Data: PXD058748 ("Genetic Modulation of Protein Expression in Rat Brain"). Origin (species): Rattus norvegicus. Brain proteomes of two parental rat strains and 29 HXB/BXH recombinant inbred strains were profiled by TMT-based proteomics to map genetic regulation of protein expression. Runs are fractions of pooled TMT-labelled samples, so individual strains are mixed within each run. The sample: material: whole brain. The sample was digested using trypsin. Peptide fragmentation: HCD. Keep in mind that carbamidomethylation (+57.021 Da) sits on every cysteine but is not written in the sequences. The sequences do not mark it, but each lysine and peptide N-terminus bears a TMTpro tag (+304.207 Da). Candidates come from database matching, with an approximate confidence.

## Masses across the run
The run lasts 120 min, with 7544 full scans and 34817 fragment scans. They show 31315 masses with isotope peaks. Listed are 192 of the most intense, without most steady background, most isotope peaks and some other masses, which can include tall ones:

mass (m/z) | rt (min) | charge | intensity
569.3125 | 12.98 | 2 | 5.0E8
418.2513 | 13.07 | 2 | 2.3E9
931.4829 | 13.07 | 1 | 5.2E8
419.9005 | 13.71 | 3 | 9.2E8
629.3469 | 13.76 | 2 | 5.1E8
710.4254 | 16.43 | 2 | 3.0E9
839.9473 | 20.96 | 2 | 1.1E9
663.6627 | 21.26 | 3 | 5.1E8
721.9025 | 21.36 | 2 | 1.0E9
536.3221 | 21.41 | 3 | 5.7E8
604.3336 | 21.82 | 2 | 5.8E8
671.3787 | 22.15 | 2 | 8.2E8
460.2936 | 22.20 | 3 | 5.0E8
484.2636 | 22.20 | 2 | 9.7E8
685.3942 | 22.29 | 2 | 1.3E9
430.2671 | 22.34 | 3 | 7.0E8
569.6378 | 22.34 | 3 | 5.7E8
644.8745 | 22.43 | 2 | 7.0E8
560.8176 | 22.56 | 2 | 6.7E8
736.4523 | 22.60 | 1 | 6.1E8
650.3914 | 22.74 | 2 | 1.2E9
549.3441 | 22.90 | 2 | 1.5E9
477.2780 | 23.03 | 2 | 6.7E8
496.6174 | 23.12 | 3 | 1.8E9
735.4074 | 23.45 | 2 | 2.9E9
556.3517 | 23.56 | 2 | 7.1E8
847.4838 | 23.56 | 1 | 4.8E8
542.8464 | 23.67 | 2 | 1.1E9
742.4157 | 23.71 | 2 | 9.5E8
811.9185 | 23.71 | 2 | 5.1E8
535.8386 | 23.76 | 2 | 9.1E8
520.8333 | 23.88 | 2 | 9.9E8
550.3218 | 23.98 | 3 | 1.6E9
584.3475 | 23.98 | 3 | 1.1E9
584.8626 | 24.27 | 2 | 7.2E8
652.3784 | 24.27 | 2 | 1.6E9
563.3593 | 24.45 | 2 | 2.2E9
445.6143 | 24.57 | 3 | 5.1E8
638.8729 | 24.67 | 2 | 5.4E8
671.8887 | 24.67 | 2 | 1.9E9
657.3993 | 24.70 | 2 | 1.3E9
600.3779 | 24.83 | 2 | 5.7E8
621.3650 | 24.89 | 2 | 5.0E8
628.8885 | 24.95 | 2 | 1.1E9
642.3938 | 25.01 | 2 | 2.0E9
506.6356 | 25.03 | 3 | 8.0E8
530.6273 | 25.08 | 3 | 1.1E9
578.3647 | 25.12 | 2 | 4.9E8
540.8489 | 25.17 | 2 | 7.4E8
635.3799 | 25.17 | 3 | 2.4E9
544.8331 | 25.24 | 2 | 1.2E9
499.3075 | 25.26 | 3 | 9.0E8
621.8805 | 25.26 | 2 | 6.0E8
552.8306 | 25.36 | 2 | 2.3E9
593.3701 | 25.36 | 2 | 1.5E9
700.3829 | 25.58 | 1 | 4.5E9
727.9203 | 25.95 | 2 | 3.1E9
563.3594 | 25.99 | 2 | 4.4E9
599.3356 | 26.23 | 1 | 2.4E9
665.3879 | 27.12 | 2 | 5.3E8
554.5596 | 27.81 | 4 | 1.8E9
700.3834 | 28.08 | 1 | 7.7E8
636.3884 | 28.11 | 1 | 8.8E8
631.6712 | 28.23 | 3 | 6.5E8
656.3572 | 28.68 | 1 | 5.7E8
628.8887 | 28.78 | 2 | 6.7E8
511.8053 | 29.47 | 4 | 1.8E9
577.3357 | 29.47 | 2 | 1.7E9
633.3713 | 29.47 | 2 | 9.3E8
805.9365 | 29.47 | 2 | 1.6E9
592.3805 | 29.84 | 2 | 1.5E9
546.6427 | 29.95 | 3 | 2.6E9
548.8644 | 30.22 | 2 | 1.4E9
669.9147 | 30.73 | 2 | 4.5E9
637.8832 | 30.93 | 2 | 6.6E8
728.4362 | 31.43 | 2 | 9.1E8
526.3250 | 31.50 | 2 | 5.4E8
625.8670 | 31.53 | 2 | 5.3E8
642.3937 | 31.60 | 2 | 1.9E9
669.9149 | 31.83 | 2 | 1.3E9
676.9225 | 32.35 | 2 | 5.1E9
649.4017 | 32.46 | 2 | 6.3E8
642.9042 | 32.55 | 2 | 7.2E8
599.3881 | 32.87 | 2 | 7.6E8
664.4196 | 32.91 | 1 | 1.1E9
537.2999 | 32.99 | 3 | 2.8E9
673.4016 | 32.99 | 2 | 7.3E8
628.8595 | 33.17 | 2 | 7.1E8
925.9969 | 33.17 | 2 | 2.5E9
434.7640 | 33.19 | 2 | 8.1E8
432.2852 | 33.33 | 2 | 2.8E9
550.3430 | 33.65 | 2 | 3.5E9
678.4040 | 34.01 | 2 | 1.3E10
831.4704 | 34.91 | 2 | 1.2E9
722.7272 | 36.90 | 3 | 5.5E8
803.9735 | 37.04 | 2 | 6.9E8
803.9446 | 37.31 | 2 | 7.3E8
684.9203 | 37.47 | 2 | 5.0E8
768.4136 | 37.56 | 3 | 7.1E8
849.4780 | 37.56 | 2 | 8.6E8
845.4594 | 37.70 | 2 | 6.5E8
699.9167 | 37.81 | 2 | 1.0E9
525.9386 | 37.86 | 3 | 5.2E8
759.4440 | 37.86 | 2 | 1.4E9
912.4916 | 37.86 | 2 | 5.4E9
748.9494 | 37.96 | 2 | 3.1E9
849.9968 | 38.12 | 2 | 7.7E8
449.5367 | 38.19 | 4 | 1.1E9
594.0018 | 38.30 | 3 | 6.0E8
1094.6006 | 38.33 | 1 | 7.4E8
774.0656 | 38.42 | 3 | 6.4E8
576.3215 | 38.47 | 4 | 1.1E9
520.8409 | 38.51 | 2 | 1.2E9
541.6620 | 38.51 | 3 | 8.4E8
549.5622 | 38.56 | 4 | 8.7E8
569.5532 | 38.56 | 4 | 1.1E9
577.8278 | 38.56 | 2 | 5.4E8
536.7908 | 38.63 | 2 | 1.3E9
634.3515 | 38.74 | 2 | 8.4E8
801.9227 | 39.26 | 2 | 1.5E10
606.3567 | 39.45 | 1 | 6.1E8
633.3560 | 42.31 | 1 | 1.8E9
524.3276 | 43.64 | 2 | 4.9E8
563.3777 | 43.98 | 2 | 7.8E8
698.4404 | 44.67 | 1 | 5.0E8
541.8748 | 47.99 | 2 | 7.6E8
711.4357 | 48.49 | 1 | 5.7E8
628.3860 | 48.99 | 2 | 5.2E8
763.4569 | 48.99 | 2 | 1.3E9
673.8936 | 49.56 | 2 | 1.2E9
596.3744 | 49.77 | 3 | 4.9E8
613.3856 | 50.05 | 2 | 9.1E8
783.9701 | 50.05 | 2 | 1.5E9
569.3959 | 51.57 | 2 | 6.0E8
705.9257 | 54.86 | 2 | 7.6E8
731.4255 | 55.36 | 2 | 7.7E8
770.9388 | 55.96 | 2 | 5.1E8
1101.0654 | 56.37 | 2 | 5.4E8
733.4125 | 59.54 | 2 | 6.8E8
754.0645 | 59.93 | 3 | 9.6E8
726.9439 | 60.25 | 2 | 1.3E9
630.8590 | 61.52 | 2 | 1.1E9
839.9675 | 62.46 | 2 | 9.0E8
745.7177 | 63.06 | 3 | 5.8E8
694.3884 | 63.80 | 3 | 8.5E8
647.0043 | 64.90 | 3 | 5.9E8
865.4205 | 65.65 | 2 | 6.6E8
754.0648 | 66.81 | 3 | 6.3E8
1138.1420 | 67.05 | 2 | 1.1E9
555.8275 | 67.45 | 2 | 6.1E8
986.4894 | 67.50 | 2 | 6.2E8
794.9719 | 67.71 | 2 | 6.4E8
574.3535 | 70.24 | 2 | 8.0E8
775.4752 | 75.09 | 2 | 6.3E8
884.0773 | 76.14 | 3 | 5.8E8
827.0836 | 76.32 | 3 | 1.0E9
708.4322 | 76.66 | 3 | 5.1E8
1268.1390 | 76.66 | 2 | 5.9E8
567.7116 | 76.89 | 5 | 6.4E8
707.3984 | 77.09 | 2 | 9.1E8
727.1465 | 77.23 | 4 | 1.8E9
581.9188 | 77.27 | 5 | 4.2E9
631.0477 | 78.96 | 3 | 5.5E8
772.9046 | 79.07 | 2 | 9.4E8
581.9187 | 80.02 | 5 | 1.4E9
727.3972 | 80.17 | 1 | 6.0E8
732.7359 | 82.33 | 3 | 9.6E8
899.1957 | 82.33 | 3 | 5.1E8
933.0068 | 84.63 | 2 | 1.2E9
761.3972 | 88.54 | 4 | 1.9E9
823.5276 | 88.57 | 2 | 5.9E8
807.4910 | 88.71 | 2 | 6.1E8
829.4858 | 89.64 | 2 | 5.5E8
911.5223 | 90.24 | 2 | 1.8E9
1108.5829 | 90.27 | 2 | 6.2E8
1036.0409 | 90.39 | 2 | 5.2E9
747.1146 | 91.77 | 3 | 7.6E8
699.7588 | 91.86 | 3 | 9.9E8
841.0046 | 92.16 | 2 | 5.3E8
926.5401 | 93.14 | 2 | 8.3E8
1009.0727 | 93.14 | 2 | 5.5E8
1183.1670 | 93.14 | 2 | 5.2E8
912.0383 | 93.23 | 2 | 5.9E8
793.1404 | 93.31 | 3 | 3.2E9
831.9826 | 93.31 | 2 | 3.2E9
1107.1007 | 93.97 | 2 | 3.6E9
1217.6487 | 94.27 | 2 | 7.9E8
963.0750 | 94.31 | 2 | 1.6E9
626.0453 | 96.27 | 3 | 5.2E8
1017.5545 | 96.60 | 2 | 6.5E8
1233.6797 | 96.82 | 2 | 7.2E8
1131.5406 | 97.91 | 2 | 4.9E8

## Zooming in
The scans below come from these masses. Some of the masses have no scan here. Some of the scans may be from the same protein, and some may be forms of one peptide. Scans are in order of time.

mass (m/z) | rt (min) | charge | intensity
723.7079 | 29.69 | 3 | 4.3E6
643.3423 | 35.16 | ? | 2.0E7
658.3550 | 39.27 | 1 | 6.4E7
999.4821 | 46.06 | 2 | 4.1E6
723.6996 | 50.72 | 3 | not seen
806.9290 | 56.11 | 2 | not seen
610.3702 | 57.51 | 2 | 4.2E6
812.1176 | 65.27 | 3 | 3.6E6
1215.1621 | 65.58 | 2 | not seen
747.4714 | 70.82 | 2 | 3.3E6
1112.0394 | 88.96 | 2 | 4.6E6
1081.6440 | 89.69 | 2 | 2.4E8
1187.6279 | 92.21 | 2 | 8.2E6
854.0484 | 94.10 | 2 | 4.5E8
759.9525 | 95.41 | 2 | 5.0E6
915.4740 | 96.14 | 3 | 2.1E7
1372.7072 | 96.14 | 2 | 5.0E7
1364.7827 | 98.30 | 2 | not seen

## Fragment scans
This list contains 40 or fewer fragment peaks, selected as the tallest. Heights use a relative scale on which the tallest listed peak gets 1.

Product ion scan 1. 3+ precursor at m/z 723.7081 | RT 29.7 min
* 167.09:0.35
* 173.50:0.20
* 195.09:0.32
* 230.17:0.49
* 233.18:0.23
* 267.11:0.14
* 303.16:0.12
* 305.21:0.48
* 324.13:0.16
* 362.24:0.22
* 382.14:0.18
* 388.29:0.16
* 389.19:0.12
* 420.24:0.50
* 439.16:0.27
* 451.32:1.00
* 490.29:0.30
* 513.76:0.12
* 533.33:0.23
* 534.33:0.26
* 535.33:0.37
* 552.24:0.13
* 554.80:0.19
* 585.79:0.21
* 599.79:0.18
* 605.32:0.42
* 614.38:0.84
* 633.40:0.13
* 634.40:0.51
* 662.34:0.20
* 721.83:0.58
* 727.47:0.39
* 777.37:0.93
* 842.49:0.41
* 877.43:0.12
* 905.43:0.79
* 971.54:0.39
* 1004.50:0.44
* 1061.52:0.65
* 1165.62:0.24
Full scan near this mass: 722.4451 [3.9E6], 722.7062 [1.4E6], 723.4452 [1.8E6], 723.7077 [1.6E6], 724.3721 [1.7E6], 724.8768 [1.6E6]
Leading candidate: GQDGDQVGHEDLYK - 0.99
Matched peaks:
mz,ion
451.32,y1
777.37,b5
614.38,y2
905.43,b6
1061.52,b8
721.83,b11++
305.21,cleaved tag
1004.50,b7
605.32,b3
842.49,y4
971.54,y5
727.47,y3
167.09,int(GH-CO)
195.09,int(GH)
490.29,b2
439.16,int(GHED)
1165.62,y7
362.24,b1
662.34,b4
554.80,y6++
382.14,int(HED)
599.79,b9++
324.13,int(GHE)
267.11,int(HE)
877.43,a6

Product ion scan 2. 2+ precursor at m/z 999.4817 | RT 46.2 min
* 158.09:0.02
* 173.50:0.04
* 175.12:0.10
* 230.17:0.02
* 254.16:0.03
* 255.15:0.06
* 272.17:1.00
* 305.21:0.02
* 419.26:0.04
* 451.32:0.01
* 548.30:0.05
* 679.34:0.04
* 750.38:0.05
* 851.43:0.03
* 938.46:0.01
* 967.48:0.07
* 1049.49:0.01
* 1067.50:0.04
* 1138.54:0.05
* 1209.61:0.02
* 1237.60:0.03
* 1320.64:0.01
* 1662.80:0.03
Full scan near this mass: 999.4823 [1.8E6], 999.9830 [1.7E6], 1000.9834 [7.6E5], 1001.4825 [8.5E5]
Leading candidate: NEMATSEAVM(ox)GLGDPR - 0.99
Matched peaks:
mz,ion
272.17,y2
175.12,y1
967.48,p-CH4SO++
255.15,y2-NH3
750.38,b4
1138.54,b8
548.30,b2
679.34,b3
419.26,b1
1067.50,b7
1237.60,b9
851.43,b5
254.16,y2-H2O
1662.80,b14-CH4SO
1209.61,a9
305.21,cleaved tag
158.09,y1-NH3
938.46,b6
1049.49,b7-H2O
1320.64,b10-CH4SO

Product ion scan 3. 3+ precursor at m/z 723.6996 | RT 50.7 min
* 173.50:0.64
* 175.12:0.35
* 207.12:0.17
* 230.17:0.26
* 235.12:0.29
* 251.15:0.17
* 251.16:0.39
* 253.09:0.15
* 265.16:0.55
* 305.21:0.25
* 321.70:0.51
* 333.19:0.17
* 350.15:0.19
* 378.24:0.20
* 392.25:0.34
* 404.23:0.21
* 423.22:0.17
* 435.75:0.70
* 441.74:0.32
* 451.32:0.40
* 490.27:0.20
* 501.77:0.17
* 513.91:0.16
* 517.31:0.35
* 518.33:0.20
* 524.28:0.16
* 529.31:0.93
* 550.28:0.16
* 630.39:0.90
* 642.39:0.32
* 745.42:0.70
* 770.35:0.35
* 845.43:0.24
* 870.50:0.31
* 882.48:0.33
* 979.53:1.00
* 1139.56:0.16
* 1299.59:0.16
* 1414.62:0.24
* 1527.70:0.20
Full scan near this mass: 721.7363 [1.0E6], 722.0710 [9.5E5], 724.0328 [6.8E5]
Leading candidate: SHLLDCCPHDILAGTR - 0.99
Matched peaks:
mz,ion
979.53,y9
529.31,b2
630.39,y6
435.75,b5++
745.42,y7
265.16,b2++
321.70,b3++
175.12,y1
517.31,y5
770.35,b10++
392.25,b1
882.48,y8
441.74,y8++
642.39,b3
870.50,b5
235.12,int(PH)
305.21,cleaved tag
1414.62,y12
404.23,y4
1527.70,y13
378.24,b4++
490.27,y9++
350.15,int(PHD)
333.19,y3
251.15,int(HL)
207.12,int(PH-CO)
1299.59,y11
1139.56,y10
253.09,int(HD)

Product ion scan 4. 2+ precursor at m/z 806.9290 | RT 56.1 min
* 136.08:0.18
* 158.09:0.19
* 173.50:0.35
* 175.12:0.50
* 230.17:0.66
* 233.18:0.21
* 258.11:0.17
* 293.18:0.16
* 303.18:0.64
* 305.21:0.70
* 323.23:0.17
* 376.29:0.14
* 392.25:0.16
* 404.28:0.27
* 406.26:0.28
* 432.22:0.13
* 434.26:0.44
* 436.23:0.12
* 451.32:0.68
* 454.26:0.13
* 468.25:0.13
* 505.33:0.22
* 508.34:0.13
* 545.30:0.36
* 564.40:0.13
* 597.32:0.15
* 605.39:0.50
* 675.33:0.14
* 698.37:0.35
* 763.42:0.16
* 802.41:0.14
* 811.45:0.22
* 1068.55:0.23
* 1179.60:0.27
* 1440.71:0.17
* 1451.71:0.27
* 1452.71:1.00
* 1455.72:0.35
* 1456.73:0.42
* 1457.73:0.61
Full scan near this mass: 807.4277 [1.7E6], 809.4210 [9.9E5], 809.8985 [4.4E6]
Leading candidate: EYTIQEIEAGR - 0.99
Matched peaks:
mz,ion
305.21,cleaved tag
303.18,y3
175.12,y1
434.26,b1
545.30,y5
698.37,b3
406.26,a1
1179.60,y10
1068.55,b6
811.45,b4
158.09,y1-NH3
136.08,imm(Y)
258.11,int(EAG)
597.32,b2
802.41,y7
432.22,y4

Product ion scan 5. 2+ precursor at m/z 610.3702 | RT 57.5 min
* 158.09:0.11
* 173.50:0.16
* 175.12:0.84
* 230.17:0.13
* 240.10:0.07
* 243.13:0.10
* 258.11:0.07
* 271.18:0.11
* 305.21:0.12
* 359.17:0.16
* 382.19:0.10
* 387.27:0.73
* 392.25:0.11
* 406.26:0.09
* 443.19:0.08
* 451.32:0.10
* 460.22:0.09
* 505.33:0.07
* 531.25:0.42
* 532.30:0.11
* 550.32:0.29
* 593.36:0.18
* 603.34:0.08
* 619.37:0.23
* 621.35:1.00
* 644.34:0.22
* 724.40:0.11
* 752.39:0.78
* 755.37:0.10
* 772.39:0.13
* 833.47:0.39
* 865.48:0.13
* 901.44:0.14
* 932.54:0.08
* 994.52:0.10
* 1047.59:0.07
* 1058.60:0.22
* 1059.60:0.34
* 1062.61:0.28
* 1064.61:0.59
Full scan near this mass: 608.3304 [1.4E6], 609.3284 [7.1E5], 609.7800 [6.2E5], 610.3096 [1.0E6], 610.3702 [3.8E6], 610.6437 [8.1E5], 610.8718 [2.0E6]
Leading candidate: SLNVDVLR - 0.99
Matched peaks:
mz,ion
175.12,y1
387.27,y3
833.47,b5
619.37,b3
305.21,cleaved tag
271.18,y2-NH3
158.09,y1-NH3
392.25,b1
932.54,b6
505.33,b2

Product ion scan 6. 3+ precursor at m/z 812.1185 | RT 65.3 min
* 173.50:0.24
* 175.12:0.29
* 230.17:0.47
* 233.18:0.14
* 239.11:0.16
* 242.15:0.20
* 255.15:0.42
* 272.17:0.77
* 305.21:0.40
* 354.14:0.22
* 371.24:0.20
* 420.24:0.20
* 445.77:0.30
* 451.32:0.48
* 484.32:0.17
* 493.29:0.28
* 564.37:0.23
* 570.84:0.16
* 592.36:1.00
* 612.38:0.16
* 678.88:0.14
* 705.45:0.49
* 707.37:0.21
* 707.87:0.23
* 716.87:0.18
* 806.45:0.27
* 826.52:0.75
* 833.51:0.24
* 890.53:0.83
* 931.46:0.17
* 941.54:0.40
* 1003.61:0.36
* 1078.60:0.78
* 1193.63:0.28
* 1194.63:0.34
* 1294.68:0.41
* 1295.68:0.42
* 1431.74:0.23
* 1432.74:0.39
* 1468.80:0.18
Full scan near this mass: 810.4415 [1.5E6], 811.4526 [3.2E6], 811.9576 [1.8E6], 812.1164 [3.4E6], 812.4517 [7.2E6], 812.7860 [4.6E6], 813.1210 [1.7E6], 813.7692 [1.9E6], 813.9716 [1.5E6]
Leading candidate: TSVIQGIHTDHDTLQLVPR - 0.99
Matched peaks:
mz,ion
592.36,b3
890.53,b6
1078.60,y9
272.17,y2
826.52,y7
705.45,b4
255.15,y2-NH3
1295.68,y11 isotope
1294.68,y11
305.21,cleaved tag
941.54,y8
1432.74,y12 isotope
1003.61,b7
1194.63,y10 isotope
175.12,y1
1193.63,y10
493.29,b2
806.45,p-NH3+++
833.51,b5
707.87,y12-H2O++ isotope
1431.74,y12
564.37,a3
354.14,int(HTD)
707.37,y12-H2O++
371.24,y3
242.15,int(IQ)
484.32,y4
239.11,int(HT)
612.38,y5
570.84,b8++
678.88,b10++

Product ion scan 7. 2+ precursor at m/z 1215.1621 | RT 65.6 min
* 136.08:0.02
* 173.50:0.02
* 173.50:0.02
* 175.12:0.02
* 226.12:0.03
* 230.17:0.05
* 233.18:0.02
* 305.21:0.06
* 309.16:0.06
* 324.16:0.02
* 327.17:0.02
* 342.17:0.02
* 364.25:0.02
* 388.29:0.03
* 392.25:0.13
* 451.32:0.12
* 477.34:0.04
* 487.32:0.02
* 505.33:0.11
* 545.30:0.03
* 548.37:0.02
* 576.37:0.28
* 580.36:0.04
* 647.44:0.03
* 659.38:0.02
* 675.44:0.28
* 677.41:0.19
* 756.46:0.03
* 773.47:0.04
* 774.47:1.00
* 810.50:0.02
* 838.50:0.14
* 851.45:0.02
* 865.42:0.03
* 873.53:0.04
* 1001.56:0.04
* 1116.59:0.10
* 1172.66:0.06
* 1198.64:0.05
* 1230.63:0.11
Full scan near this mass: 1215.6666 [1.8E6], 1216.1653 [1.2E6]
Leading candidate: SIAVYYDNPQTVPPEK - 0.99
Matched peaks:
mz,ion
774.47,y4
576.37,b3
675.44,b4
677.41,y3
838.50,b5
392.25,b1
451.32,y1
505.33,b2
1230.63,b8
1116.59,b7
309.16,int(PQT-H2O)
305.21,cleaved tag
1001.56,b6
873.53,y5
477.34,a2
580.36,y2
647.44,a4
226.12,int(PQ)
756.46,y4-H2O
548.37,a3
810.50,a5
136.08,imm(Y)
487.32,b2-H2O
327.17,int(PQT)
364.25,a1
324.16,int(PPE)

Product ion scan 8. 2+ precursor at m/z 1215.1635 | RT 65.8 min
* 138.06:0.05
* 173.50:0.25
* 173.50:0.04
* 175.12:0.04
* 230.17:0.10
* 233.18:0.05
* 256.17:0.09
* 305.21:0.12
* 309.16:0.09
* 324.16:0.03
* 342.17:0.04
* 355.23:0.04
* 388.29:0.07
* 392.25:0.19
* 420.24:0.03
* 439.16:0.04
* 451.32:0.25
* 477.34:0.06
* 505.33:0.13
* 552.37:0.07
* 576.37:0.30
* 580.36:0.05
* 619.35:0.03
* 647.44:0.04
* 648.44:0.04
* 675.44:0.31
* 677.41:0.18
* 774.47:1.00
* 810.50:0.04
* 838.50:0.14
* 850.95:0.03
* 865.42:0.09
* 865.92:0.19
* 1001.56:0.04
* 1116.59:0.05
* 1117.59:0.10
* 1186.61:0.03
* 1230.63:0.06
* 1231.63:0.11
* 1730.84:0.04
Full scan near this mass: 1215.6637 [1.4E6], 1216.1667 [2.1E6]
Same precursor as scan 7 and at about the same time. Shared peaks include scan 7's b5, b6, b7, b8, y1, y2, y3 and y4.
Leading candidate: SIAVYYDNPQTVPPEK - 0.99
Matched peaks:
mz,ion
774.47,y4
675.44,b4
576.37,b3
451.32,y1
392.25,b1
677.41,y3
838.50,b5
505.33,b2
305.21,cleaved tag
1230.63,b8
477.34,a2
580.36,y2
1116.59,b7
1001.56,b6
810.50,a5
647.44,a4
324.16,int(PPE)

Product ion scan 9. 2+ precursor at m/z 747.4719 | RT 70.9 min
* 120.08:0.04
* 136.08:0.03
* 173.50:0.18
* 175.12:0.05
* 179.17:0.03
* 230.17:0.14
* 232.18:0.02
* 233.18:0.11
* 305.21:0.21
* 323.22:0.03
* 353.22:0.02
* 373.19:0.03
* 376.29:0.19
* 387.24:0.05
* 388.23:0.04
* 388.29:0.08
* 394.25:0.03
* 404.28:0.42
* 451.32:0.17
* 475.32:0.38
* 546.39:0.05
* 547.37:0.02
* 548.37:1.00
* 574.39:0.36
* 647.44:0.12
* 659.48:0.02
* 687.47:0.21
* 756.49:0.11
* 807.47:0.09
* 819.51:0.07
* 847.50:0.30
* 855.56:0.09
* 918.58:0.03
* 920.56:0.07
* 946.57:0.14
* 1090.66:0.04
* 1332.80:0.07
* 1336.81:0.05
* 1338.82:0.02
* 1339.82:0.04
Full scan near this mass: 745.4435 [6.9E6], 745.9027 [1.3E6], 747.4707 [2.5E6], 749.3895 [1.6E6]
Leading candidate: VAVLCVPK - 0.99
Matched peaks:
mz,ion
548.37,y2
404.28,b1
475.32,b2
574.39,b3
847.50,b5
305.21,cleaved tag
687.47,b4
376.29,a1
451.32,y1
946.57,b6
647.44,y3
807.47,y4
819.51,a5
920.56,y5
546.39,a3
1090.66,y7
918.58,a6
373.19,int(VLC)
659.48,a4

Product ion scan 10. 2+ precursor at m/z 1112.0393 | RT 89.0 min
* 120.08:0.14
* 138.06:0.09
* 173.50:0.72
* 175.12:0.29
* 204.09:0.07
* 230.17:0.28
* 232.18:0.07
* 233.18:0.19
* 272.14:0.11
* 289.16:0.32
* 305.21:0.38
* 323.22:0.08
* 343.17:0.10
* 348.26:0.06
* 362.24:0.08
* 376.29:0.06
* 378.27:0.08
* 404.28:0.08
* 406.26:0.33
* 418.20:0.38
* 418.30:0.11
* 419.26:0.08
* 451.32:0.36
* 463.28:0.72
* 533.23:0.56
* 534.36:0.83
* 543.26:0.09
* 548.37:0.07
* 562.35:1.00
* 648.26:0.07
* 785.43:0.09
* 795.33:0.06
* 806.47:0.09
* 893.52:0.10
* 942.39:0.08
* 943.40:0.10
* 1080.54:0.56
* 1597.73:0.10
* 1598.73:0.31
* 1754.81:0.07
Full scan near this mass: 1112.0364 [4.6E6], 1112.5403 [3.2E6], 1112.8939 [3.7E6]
Leading candidate: TGVPFSQM(ox)IFFDDENR - 0.99
Matched peaks:
mz,ion
562.35,b3
534.36,a3
463.28,b2
533.23,y4
418.20,y3
305.21,cleaved tag
406.26,b1
289.16,y2
175.12,y1
120.08,imm(F)
272.14,y2-NH3
1597.73,y13-CH4SO
806.47,b5
942.39,y7
378.27,a1
648.26,y5
795.33,y6

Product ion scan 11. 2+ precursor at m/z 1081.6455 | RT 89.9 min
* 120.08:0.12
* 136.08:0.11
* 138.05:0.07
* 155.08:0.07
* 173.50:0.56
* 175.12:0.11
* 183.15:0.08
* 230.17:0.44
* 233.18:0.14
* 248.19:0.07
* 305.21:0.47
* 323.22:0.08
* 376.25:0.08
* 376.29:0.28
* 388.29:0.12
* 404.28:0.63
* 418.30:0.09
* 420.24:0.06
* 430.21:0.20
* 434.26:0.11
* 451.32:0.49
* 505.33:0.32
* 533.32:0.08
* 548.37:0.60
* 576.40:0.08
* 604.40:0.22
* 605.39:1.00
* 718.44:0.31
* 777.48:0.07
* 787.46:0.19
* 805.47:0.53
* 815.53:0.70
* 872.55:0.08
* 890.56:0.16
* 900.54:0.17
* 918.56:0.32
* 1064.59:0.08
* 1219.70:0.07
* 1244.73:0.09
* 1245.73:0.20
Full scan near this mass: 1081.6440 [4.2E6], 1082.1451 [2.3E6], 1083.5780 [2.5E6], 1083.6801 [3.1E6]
Leading candidate: VTVNSLPGFQPIGPK - 0.99
Matched peaks:
mz,ion
605.39,y3
815.53,y5
404.28,b1
548.37,y2
805.47,b5
451.32,y1
305.21,cleaved tag
918.56,b6
505.33,b2
718.44,b4
376.29,a1
604.40,b3
430.21,int(PGFQ)
787.46,b5-H2O
900.54,b6-H2O
890.56,a6
120.08,imm(F)
1244.73,y9
576.40,a3
155.08,int(PG)
1219.70,b9
777.48,a5

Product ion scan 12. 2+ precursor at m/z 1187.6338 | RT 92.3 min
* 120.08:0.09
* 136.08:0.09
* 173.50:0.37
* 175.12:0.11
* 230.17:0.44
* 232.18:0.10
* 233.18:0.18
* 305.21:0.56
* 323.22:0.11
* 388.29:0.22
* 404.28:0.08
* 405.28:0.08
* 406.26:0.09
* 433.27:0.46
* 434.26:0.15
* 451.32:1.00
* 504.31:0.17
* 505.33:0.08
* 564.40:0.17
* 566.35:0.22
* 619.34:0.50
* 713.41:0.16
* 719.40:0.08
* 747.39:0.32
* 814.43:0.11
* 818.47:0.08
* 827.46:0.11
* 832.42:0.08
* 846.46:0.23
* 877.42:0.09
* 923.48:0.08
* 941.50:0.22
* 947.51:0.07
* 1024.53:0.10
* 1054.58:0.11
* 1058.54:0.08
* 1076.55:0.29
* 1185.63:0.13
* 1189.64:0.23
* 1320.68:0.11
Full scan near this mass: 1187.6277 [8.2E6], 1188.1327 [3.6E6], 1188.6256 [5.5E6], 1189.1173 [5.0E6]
Leading candidate: QADQVTEIMLNNFDK - 0.99
Matched peaks:
mz,ion
451.32,y1
305.21,cleaved tag
619.34,b3
433.27,b1
747.39,b4
1076.55,b7
1189.64,b8
846.46,b5
566.35,y2
941.50,y5
504.31,b2
713.41,y3
1185.63,y7
1054.58,y6
827.46,y4
1320.68,b9
120.08,imm(F)
719.40,a4
1058.54,b7-H2O
818.47,a5
405.28,a1
947.51,b6

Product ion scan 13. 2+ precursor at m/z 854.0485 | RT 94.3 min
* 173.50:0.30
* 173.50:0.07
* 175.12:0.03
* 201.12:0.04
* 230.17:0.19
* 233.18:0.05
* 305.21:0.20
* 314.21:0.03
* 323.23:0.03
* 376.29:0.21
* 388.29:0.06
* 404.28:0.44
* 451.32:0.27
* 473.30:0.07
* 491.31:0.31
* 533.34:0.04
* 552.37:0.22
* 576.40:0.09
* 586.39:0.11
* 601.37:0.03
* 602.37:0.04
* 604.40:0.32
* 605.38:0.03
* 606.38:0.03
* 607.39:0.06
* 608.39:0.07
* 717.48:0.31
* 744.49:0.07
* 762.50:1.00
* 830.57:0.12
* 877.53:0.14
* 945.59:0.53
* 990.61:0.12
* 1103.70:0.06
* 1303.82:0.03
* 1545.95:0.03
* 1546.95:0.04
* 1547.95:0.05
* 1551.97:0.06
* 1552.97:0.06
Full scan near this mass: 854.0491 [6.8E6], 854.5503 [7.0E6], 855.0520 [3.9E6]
Leading candidate: VSIILDPLTK - 0.99
Matched peaks:
mz,ion
762.50,y4
945.59,b6
404.28,b1
604.40,b3
717.48,b4
491.31,b2
451.32,y1
552.37,y2
376.29,a1
305.21,cleaved tag
877.53,y5
830.57,b5
990.61,y6
586.39,b3-H2O
576.40,a3
744.49,y4-H2O
473.30,b2-H2O
1103.70,y7
201.12,int(SI)
1303.82,y9
314.21,int(SII)

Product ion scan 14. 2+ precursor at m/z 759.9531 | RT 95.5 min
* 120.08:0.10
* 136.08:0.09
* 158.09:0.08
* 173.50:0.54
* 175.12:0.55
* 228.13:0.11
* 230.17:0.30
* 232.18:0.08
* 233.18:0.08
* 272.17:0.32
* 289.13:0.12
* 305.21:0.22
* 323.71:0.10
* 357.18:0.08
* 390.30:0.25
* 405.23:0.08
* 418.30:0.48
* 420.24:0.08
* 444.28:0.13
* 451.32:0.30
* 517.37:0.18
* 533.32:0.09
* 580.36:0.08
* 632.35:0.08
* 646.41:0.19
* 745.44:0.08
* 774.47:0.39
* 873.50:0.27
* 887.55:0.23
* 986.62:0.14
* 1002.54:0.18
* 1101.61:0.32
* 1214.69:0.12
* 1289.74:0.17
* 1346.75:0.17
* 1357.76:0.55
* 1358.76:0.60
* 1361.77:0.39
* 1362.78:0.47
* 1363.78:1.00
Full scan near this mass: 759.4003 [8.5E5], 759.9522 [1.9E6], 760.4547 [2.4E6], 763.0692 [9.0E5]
Leading candidate: LVEQLVQVMR - 0.99
Matched peaks:
mz,ion
175.12,y1
418.30,b1
774.47,b4
1101.61,y9
873.50,y7
390.30,a1
887.55,b5
305.21,cleaved tag
646.41,b3
517.37,b2
1002.54,y8
986.62,b6
289.13,y2-NH3
158.09,y1-NH3
632.35,y5
745.44,y6
357.18,int(VEQ)
405.23,y3

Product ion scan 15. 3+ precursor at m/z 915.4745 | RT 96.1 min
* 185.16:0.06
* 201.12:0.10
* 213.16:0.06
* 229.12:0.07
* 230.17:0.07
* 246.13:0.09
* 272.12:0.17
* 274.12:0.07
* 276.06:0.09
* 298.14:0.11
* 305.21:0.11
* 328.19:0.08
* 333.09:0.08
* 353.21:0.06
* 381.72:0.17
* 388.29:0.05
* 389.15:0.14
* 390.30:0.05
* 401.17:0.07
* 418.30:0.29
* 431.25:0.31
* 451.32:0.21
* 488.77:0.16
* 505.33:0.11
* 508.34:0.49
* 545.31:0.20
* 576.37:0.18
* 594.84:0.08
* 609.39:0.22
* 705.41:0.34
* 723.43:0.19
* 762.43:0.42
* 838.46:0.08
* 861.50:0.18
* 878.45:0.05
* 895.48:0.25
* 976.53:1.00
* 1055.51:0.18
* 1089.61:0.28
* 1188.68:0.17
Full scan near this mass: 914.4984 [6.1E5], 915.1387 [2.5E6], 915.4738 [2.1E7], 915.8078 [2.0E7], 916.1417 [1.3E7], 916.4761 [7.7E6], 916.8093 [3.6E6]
Leading candidate: ISAEGVDIVLDCLCGDNTGK - 0.99
Matched peaks:
mz,ion
976.53,b7
508.34,y2
762.43,b5
705.41,b4
418.30,b1
1089.61,b8
895.48,y6
609.39,y3
451.32,y1
723.43,y4
576.37,b3
1055.51,y7
861.50,b6
272.12,int(GVD)
1188.68,b9
389.15,int(LDC)
505.33,b2
305.21,cleaved tag
201.12,int(DI-CO)
246.13,int(CL-CO)
276.06,int(DC)
838.46,y5
328.19,int(VDI)
333.09,int(CGD)
229.12,int(DI)
274.12,int(CL)
401.17,int(EGVD)
185.16,int(IV-CO)
213.16,int(IV)
390.30,a1
878.45,y6-NH3

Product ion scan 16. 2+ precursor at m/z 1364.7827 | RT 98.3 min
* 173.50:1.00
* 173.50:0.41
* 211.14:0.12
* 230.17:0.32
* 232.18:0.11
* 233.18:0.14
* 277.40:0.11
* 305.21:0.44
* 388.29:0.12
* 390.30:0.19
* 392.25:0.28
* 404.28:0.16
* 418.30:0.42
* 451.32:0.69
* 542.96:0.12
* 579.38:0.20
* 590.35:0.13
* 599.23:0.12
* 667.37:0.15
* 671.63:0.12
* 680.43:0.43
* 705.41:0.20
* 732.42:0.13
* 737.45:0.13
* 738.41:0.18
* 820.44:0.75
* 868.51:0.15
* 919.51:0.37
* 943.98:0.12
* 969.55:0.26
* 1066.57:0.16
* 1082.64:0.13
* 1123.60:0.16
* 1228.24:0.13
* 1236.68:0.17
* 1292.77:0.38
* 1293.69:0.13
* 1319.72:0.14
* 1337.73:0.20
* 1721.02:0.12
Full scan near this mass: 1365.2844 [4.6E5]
Leading candidate: LTGEDVFGITVPLITSTTGAK - 0.99
Matched peaks:
mz,ion
820.44,b5
451.32,y1
305.21,cleaved tag
680.43,y4
418.30,b1
1292.77,y10
919.51,b6
969.55,y7
705.41,b4
1337.73,b10
579.38,y3
390.30,a1
1236.68,b9
1123.60,b8
1066.57,b7
868.51,y6
1319.72,b10-H2O
1082.64,y8
211.14,int(PL)

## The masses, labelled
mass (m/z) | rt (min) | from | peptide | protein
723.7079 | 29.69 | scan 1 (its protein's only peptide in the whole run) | GQDGDQVGHEDLYK | Pdyn (rests on one peptide)
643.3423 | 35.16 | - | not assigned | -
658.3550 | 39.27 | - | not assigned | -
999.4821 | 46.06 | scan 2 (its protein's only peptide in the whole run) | NEMATSEAVM(ox)GLGDPR | Gabrb2 (rests on one peptide)
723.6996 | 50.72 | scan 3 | SHLLDCCPHDILAGTR | Luc7l1
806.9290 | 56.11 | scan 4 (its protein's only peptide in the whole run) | EYTIQEIEAGR | Dysf (rests on one peptide)
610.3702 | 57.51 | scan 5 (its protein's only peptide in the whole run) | SLNVDVLR | Ptprr (rests on one peptide)
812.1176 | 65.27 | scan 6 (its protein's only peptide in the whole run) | TSVIQGIHTDHDTLQLVPR | Lyrm7 (rests on one peptide)
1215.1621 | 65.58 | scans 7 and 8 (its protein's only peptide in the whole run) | SIAVYYDNPQTVPPEK | Tex264 (rests on one peptide)
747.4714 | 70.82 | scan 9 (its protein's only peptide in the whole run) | VAVLCVPK | Fastkd2 (rests on one peptide)
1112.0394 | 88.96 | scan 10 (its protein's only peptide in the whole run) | TGVPFSQM(ox)IFFDDENR | Mdp1 (rests on one peptide)
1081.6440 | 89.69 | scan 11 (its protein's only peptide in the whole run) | VTVNSLPGFQPIGPK | Pcp2 (rests on one peptide)
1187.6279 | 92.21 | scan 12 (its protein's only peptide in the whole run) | QADQVTEIMLNNFDK | Vamp5 (rests on one peptide)
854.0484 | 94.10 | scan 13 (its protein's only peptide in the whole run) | VSIILDPLTK | Mt-nd4 (rests on one peptide)
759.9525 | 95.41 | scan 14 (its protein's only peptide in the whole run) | LVEQLVQVMR | Pdf (rests on one peptide)
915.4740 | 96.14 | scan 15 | ISAEGVDIVLDCLCGDNTGK | Vat1l
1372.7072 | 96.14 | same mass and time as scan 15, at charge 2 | ISAEGVDIVLDCLCGDNTGK | Vat1l
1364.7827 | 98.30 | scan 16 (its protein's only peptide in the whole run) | LTGEDVFGITVPLITSTTGAK | Yars2 (rests on one peptide)